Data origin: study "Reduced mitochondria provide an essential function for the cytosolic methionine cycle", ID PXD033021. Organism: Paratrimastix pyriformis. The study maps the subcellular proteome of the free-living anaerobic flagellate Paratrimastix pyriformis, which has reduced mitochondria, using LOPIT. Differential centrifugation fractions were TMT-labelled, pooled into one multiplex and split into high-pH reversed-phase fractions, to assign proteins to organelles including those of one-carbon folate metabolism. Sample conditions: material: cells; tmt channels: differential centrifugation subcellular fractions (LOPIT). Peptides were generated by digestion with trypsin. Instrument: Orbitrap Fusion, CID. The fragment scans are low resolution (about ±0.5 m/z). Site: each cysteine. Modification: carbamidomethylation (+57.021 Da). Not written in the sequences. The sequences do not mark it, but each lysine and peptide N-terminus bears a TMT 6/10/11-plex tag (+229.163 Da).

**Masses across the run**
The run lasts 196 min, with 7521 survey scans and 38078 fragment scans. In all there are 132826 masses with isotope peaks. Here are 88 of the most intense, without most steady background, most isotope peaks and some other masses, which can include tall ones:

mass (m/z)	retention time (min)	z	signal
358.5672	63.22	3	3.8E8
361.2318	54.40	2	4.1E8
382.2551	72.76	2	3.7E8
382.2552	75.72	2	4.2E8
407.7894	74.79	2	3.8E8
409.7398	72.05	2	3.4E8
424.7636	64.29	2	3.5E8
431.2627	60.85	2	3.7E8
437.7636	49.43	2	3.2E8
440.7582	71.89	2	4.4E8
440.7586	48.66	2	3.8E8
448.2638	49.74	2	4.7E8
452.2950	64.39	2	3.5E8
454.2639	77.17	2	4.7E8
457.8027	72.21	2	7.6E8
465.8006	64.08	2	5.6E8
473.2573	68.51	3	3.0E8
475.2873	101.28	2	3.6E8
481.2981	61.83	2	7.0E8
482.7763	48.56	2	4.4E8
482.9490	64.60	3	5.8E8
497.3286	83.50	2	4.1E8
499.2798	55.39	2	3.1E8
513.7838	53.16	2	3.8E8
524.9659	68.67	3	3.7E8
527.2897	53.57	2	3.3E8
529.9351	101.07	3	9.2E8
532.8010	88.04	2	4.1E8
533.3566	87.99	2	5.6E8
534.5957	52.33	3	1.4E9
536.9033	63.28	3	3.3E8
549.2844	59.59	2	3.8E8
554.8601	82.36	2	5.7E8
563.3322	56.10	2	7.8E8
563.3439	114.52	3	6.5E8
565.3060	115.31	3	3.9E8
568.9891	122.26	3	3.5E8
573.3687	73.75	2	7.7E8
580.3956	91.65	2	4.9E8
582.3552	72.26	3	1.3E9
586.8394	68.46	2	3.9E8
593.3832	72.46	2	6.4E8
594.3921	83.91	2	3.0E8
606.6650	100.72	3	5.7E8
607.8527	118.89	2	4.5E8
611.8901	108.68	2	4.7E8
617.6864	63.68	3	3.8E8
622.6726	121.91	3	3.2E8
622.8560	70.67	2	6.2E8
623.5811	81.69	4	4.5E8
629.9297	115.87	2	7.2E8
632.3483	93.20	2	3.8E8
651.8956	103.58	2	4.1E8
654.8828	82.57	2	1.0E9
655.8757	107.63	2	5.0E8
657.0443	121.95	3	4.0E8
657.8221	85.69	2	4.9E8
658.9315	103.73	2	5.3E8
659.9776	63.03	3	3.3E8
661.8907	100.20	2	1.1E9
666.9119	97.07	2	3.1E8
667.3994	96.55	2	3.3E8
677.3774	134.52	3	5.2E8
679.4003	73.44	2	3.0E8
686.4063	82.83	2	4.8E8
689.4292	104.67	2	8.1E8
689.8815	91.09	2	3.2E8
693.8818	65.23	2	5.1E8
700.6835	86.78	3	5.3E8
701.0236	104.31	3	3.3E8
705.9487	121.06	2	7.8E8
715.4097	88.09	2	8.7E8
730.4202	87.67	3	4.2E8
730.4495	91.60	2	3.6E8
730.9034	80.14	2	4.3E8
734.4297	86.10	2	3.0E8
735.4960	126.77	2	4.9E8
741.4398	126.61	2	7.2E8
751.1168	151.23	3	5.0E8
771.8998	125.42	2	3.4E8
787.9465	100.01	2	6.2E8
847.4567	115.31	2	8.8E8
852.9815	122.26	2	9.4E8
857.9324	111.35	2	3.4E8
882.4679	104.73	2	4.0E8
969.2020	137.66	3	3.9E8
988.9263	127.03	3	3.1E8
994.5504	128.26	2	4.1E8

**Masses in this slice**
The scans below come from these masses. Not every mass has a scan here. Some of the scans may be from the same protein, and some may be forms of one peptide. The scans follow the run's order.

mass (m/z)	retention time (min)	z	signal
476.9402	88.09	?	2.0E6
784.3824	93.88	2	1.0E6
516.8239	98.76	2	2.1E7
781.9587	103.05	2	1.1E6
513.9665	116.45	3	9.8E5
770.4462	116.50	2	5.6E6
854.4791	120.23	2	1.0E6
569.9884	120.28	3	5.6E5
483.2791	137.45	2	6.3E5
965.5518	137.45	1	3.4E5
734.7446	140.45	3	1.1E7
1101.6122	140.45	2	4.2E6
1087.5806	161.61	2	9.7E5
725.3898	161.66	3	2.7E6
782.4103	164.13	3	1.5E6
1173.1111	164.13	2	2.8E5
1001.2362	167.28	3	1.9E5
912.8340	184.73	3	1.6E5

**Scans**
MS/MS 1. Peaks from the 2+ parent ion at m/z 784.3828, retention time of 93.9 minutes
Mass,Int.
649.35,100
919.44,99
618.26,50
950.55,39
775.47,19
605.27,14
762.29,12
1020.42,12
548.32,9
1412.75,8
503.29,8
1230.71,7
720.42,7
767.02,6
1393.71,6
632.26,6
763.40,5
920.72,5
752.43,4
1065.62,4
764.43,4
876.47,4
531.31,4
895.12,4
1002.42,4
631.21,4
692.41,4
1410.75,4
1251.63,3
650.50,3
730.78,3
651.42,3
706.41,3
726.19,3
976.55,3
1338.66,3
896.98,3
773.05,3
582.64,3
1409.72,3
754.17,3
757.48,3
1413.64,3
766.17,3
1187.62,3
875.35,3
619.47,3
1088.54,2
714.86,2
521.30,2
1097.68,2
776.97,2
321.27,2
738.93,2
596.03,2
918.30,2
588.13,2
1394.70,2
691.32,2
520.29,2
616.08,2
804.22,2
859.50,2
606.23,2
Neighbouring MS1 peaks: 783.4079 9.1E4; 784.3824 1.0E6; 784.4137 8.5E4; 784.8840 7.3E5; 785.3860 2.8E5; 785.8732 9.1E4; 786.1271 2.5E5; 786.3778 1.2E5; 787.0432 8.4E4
Potential peptides:
- SGEDWDTPLYR (0.99)
Peak labels: 321.27 -> y2-NH3, 503.29 -> b3, 531.31 -> y4-NH3, 548.32 -> y4, 618.26 -> b4, 649.35 -> y5, 650.50 -> y5 13C, 775.47 -> prec-H2O++, 919.44 -> b6, 950.55 -> y7, 1002.42 -> b7-H2O, 1020.42 -> b7, 1065.62 -> y8, 1230.71 -> b9, 1251.63 -> y10, 1393.71 -> b10, 1394.70 -> b10 13C

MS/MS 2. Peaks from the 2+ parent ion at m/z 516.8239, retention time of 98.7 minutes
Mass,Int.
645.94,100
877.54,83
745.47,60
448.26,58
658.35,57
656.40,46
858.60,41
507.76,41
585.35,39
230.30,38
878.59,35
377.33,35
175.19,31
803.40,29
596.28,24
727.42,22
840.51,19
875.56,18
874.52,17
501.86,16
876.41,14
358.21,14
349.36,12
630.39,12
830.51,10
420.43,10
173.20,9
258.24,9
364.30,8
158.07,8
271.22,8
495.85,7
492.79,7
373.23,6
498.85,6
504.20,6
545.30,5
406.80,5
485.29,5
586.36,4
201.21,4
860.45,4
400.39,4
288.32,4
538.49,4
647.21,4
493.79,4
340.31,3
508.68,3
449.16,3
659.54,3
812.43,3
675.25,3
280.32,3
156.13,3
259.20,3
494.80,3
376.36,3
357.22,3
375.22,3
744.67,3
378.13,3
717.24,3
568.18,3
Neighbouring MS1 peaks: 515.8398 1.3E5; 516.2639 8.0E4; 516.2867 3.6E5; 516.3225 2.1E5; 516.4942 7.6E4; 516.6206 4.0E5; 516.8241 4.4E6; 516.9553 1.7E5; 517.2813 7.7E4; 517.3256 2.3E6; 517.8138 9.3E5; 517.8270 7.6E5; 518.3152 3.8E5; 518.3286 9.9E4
Potential peptides:
- FAPISLR (0.99)
Peak labels: 158.07 -> y1-NH3, 175.19 -> y1, 271.22 -> y2-NH3, 288.32 -> y2, 349.36 -> a1, 357.22 -> y3-H2O, 358.21 -> y3-NH3, 375.22 -> y3, 377.33 -> b1, 420.43 -> a2, 448.26 -> b2, 449.16 -> b2 13C, 507.76 -> prec-H2O++, 545.30 -> b3, 585.35 -> y5, 586.36 -> y5 13C, 630.39 -> a4, 656.40 -> y6, 658.35 -> b4, 659.54 -> b4 13C, 727.42 -> b5-H2O, 745.47 -> b5, 830.51 -> a6, 840.51 -> b6-H2O, 858.60 -> b6

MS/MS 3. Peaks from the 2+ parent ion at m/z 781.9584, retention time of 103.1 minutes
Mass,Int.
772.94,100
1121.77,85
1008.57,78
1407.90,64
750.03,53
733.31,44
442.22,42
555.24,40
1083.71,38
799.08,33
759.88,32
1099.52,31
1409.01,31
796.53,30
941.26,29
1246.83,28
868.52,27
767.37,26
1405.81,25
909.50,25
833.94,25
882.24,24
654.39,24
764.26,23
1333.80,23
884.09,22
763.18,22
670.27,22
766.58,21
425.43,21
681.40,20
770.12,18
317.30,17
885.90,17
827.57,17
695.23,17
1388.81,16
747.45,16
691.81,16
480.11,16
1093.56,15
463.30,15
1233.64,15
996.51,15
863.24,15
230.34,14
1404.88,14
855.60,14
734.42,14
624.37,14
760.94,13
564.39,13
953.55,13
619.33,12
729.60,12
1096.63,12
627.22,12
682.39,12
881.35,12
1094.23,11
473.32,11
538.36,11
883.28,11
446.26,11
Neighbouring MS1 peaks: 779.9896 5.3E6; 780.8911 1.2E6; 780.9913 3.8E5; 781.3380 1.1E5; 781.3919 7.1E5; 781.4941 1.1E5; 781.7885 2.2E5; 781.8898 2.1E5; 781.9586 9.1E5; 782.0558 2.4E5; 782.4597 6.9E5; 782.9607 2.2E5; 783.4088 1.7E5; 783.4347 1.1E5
Potential peptides:
- SYSQTLVLPVAR (0.99)
Peak labels: 317.30 -> b1, 442.22 -> y4, 480.11 -> b2, 538.36 -> y5-NH3, 555.24 -> y5, 654.39 -> y6, 695.23 -> b4, 767.37 -> y7, 772.94 -> prec-H2O++, 796.53 -> b5, 868.52 -> y8, 909.50 -> b6, 996.51 -> y9, 1008.57 -> b7, 1083.71 -> y10, 1121.77 -> b8, 1246.83 -> y11, 1388.81 -> b11

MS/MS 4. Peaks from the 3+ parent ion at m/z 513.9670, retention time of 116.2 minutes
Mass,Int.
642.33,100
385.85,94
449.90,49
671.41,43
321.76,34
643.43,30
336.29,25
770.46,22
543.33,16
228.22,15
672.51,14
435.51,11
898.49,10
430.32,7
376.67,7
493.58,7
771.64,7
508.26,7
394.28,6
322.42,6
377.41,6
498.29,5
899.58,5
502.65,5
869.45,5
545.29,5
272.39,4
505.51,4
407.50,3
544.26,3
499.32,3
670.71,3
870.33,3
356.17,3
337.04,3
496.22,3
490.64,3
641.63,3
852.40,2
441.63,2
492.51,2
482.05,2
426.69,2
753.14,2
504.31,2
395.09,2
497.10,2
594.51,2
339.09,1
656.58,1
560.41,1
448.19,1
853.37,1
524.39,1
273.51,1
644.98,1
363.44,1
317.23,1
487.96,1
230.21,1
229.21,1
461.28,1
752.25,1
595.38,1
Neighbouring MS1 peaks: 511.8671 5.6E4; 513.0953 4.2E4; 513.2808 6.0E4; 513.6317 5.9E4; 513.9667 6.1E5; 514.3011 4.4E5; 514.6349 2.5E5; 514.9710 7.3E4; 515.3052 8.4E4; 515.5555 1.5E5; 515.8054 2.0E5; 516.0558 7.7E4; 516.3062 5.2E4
Potential peptides:
- SLIQVQPPWSR (0.99)
Peak labels: 321.76 -> y5++, 336.29 -> b4++, 385.85 -> y6++ or b5++, 430.32 -> b2, 435.51 -> y7++, 449.90 -> b6++, 498.29 -> b7++, 543.33 -> b3, 544.26 -> b3 13C, 545.29 -> y4, 642.33 -> y5, 643.43 -> y5 13C, 671.41 -> b4, 672.51 -> b4 13C, 770.46 -> b5 or y6, 852.40 -> y7-NH3, 853.37 -> y7-NH3 13C, 869.45 -> y7, 870.33 -> y7 13C, 898.49 -> b6, 899.58 -> b6 13C

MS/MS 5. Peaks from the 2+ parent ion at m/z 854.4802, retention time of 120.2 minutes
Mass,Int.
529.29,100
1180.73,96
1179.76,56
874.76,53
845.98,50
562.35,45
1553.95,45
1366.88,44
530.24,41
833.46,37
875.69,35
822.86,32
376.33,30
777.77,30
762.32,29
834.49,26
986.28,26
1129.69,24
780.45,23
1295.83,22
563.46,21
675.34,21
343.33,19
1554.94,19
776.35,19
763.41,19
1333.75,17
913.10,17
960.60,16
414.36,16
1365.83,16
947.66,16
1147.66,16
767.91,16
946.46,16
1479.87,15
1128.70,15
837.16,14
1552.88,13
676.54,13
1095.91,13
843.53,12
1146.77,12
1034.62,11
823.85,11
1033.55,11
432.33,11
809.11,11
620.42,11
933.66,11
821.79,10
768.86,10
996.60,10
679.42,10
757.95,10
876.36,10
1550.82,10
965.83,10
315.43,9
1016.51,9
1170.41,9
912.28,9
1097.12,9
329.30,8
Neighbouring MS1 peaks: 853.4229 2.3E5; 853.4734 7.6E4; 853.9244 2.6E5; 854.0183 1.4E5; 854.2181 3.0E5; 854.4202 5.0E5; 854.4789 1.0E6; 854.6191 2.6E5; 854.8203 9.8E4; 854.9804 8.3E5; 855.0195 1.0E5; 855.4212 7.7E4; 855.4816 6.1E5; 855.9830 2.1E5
Potential peptides:
- IADSCVASLWK (0.99)
Peak labels: 315.43 -> a1, 343.33 -> b1, 376.33 -> y1, 414.36 -> b2, 529.29 -> b3, 530.24 -> b3 13C, 562.35 -> y2, 563.46 -> y2 13C, 675.34 -> y3, 762.32 -> y4, 763.41 -> y4 13C, 776.35 -> b5, 833.46 -> y5, 946.46 -> b7, 1033.55 -> b8, 1128.70 -> b9-H2O, 1146.77 -> b9, 1179.76 -> y8, 1365.83 -> y10

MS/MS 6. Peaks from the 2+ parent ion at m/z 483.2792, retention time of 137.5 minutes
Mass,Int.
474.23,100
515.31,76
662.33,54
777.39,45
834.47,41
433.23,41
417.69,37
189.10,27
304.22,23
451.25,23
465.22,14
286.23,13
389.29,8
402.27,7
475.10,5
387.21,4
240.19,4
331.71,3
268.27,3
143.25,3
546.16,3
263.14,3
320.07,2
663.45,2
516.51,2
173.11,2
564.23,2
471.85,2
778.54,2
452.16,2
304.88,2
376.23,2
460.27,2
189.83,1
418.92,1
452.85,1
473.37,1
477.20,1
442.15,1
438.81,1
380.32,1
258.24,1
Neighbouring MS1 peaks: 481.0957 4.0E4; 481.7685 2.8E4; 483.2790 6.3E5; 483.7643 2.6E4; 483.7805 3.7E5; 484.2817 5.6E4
Potential peptides:
- TALFDGL (0.99)
Peak labels: 189.10 -> y2, 286.23 -> y3-H2O, 304.22 -> y3, 402.27 -> b2, 451.25 -> y4, 452.16 -> y4 13C, 474.23 -> prec-H2O++, 515.31 -> b3, 546.16 -> y5-H2O, 564.23 -> y5, 662.33 -> b4, 663.45 -> b4 13C, 777.39 -> b5, 778.54 -> b5 13C, 834.47 -> b6

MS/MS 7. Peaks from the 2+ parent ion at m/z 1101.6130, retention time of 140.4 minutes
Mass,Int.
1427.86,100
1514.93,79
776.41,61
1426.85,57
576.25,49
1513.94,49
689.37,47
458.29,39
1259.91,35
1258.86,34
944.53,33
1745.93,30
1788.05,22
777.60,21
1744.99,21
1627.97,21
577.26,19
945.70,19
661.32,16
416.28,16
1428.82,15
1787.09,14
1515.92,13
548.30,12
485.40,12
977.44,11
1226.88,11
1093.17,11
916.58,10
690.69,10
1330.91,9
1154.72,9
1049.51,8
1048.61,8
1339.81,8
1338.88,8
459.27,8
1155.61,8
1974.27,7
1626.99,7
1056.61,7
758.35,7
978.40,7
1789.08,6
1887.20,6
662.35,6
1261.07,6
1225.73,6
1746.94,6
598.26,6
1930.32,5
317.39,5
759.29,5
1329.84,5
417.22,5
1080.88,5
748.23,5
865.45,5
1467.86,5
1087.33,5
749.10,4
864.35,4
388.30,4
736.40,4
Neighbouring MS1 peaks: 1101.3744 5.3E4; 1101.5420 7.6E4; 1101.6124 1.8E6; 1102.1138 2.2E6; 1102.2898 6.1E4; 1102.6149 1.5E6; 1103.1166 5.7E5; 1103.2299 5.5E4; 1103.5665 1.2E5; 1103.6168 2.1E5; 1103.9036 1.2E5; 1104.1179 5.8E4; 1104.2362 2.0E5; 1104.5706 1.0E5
Potential peptides:
- SVCISPAPLALQYDALVR (0.99)
Peak labels: 317.39 -> b1, 388.30 -> a2, 416.28 -> b2, 417.22 -> b2 13C, 458.29 -> y4, 459.27 -> y4 13C, 548.30 -> a3, 576.25 -> b3, 577.26 -> b3 13C, 661.32 -> a4, 689.37 -> b4, 736.40 -> y6, 758.35 -> b5-H2O, 776.41 -> b5, 777.60 -> b5 13C, 864.35 -> y7, 916.58 -> a7, 944.53 -> b7, 945.70 -> b7 13C, 977.44 -> y8, 978.40 -> y8 13C, 1048.61 -> y9, 1154.72 -> b9, 1155.61 -> b9 13C, 1225.73 -> b10, 1258.86 -> y11, 1329.84 -> y12, 1338.88 -> b11, 1339.81 -> b11 13C, 1426.85 -> y13, 1513.94 -> y14, 1626.99 -> y15, 1744.99 -> b14, 1787.09 -> y16, 1788.05 -> a15

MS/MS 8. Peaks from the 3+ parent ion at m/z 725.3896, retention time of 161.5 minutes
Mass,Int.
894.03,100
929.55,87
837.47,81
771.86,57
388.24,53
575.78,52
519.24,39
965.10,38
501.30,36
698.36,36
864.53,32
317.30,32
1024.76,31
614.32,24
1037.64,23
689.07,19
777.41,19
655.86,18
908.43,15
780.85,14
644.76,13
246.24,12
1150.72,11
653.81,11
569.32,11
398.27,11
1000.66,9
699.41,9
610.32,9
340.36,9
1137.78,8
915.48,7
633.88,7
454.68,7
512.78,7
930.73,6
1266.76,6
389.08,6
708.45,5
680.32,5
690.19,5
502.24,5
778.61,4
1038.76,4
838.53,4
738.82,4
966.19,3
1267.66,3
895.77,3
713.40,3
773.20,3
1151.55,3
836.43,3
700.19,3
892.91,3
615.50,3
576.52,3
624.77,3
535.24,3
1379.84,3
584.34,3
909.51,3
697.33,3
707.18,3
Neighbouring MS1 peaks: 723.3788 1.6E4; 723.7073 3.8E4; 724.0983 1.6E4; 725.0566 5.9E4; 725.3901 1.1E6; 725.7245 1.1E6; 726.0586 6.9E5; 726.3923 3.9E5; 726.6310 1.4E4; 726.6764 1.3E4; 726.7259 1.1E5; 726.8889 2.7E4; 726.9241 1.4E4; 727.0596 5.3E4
Potential peptides:
- FASYPIELCSYLLAAAR (0.99)
Peak labels: 246.24 -> y2, 317.30 -> y3, 388.24 -> y4, 389.08 -> y4 13C, 398.27 -> b5++, 501.30 -> y5, 502.24 -> y5 13C, 512.78 -> y9++, 535.24 -> b3, 569.32 -> y10++, 575.78 -> b8++, 614.32 -> y6, 615.50 -> y6 13C, 633.88 -> y11++, 655.86 -> b9++, 680.32 -> b4-H2O, 698.36 -> b4, 738.82 -> y13++, 771.86 -> b11-H2O++, 777.41 -> y7, 778.61 -> y7 13C, 780.85 -> b11++, 837.47 -> b12++, 864.53 -> y8, 894.03 -> b13++, 908.43 -> b6, 909.51 -> b6 13C, 929.55 -> b14++, 965.10 -> b15++, 1000.66 -> b16++, 1024.76 -> y9, 1037.64 -> b7, 1038.76 -> b7 13C, 1137.78 -> y10, 1150.72 -> b8, 1151.55 -> b8 13C, 1266.76 -> y11, 1267.66 -> y11 13C, 1379.84 -> y12

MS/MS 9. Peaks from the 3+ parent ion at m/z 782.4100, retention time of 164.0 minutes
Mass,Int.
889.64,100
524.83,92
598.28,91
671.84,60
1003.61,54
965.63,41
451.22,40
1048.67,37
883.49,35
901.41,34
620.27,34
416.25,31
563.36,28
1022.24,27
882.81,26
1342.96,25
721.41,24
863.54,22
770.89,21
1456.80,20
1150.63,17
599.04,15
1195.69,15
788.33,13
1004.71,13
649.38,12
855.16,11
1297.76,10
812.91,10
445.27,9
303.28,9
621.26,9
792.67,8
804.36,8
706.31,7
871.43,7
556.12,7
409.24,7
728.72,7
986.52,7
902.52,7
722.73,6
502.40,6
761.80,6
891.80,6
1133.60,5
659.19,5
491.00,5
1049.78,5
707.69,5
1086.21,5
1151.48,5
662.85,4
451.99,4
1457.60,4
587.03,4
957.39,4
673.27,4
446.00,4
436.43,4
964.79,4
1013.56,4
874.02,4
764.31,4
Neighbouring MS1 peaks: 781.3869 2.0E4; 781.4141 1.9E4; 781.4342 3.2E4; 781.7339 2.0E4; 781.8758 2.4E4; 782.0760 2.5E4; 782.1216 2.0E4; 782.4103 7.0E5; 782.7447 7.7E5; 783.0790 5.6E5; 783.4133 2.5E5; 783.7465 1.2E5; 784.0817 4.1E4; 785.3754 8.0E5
Potential peptides:
- SSSPAELFFFNPATGFLQR (0.99)
Peak labels: 303.28 -> y2, 416.25 -> y3, 445.27 -> y8++, 451.22 -> b7++, 502.40 -> y9++, 524.83 -> b8++, 563.36 -> y4, 598.28 -> b9++, 620.27 -> y5, 621.26 -> y5 13C, 649.38 -> y11++, 659.19 -> b5, 662.85 -> b10-H2O++, 671.84 -> b10++, 721.41 -> y6, 770.89 -> y13-NH3++ or y13-H2O++, 788.33 -> b6, 812.91 -> b13++, 863.54 -> b14++, 889.64 -> y8, 901.41 -> b7, 902.52 -> b7 13C, 965.63 -> b16++, 986.52 -> y9-NH3, 1003.61 -> y9, 1004.71 -> y9 13C, 1022.24 -> b17++, 1048.67 -> b8, 1049.78 -> b8 13C, 1086.21 -> b18++, 1133.60 -> y10-NH3, 1150.63 -> y10, 1151.48 -> y10 13C, 1195.69 -> b9, 1297.76 -> y11, 1342.96 -> b10, 1456.80 -> b11, 1457.60 -> b11 13C

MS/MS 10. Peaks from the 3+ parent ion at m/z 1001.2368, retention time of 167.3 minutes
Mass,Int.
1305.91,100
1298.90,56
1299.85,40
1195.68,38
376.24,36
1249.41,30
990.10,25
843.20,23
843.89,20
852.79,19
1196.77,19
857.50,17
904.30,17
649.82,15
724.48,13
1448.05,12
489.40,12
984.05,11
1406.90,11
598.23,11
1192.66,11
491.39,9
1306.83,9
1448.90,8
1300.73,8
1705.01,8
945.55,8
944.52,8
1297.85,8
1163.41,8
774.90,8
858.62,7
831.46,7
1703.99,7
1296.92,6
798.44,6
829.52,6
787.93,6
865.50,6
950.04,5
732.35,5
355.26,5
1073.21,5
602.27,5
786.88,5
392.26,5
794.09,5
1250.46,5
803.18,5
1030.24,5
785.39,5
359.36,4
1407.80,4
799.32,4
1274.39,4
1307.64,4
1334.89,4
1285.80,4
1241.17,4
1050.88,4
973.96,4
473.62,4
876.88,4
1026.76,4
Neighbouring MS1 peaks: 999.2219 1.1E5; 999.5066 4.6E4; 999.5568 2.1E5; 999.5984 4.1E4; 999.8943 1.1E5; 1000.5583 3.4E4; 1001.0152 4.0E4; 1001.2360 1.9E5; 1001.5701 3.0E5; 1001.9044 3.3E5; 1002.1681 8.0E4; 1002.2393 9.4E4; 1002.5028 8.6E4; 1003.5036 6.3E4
Potential peptides:
- EALENAPQLPNPTVPTGVLPYLALVR (0.90)
Peak labels: 359.36 -> b1, 649.82 -> y12++, 794.09 -> b13-H2O++, 798.44 -> y15++, 803.18 -> b13++, 829.52 -> a6, 831.46 -> y7, 852.79 -> b14++, 857.50 -> b6, 858.62 -> b6 13C, 904.30 -> y17++, 944.52 -> y8, 1026.76 -> y9-NH3, 1073.21 -> y20++, 1195.68 -> b9, 1196.77 -> b9 13C, 1298.90 -> y12, 1299.85 -> y12 13C, 1406.90 -> b11, 1407.80 -> b11 13C, 1703.99 -> b14, 1705.01 -> b14 13C

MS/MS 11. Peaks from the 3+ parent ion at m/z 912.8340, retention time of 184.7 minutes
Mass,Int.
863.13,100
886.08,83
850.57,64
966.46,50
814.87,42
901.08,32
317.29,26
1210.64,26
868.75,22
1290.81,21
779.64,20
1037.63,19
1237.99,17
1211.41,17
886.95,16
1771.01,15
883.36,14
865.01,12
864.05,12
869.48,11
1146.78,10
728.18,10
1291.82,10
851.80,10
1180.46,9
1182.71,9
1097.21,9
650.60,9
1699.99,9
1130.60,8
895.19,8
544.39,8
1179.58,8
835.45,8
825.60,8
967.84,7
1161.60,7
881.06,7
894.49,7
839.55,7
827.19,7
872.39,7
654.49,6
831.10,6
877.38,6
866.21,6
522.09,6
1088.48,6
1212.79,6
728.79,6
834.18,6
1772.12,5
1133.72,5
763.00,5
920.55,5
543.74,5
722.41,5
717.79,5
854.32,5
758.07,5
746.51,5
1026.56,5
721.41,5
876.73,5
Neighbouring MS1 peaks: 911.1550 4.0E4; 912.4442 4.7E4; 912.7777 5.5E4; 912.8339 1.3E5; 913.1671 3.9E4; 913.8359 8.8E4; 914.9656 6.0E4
Potential peptides:
- CLLVLYGLEPVAAAAPEPVVGAPSN (0.90)
Peak labels: 317.29 -> y3, 544.39 -> y6, 722.41 -> y8-H2O, 779.64 -> b12++, 814.87 -> b13++, 850.57 -> b14++, 869.48 -> y9, 886.08 -> b15++, 966.46 -> y10, 1037.63 -> y11, 1097.21 -> b19++, 1133.72 -> a8, 1146.78 -> b20++, 1179.58 -> y13, 1210.64 -> b22++, 1290.81 -> b9, 1291.82 -> b9 13C, 1699.99 -> b14, 1771.01 -> b15, 1772.12 -> b15 13C

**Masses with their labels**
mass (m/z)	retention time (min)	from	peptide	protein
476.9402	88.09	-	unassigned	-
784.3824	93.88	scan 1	SGEDWDTPLYR	HECT E3 ubiquitin ligase (A0ABQ8U8Q8)
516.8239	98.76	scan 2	FAPISLR	HECT E3 ubiquitin ligase (A0ABQ8U8Q8)
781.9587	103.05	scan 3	SYSQTLVLPVAR	HECT E3 ubiquitin ligase (A0ABQ8U8Q8)
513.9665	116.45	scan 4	SLIQVQPPWSR	HECT E3 ubiquitin ligase (A0ABQ8U8Q8)
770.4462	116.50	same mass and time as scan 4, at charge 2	SLIQVQPPWSR	HECT E3 ubiquitin ligase (A0ABQ8U8Q8)
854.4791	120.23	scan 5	IADSCVASLWK	HECT E3 ubiquitin ligase (A0ABQ8U8Q8)
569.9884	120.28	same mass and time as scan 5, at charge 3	IADSCVASLWK	HECT E3 ubiquitin ligase (A0ABQ8U8Q8)
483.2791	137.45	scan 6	TALFDGL	HECT E3 ubiquitin ligase (A0ABQ8U8Q8)
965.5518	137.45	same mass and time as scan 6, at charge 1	TALFDGL	HECT E3 ubiquitin ligase (A0ABQ8U8Q8)
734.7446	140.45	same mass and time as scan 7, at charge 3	SVCISPAPLALQYDALVR	HECT E3 ubiquitin ligase (A0ABQ8U8Q8)
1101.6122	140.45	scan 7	SVCISPAPLALQYDALVR	HECT E3 ubiquitin ligase (A0ABQ8U8Q8)
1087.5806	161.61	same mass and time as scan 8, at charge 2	FASYPIELCSYLLAAAR	HECT E3 ubiquitin ligase (A0ABQ8U8Q8)
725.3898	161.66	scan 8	FASYPIELCSYLLAAAR	HECT E3 ubiquitin ligase (A0ABQ8U8Q8)
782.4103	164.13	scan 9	SSSPAELFFFNPATGFLQR	HECT E3 ubiquitin ligase (A0ABQ8U8Q8)
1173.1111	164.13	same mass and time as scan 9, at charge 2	SSSPAELFFFNPATGFLQR	HECT E3 ubiquitin ligase (A0ABQ8U8Q8)
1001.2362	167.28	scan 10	EALENAPQLPNPTVPTGVLPYLALVR	HECT E3 ubiquitin ligase (A0ABQ8U8Q8)
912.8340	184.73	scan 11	CLLVLYGLEPVAAAAPEPVVGAPSN	HECT E3 ubiquitin ligase (A0ABQ8U8Q8)

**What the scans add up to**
- Scans 1, 2, 3, 4, 5, 6, 7, 8, 9, 10 and 11: 11 peptides of HECT E3 ubiquitin ligase (PAPYR_11101, A0ABQ8U8Q8). These scans cover residues 451-475, 589-606, 723-733, 1060-1066, 1086-1111, 1213-1223, 1332-1350, 1483-1489, 1499-1510, 1624-1634 and 1681-1697 of its 3582 residues.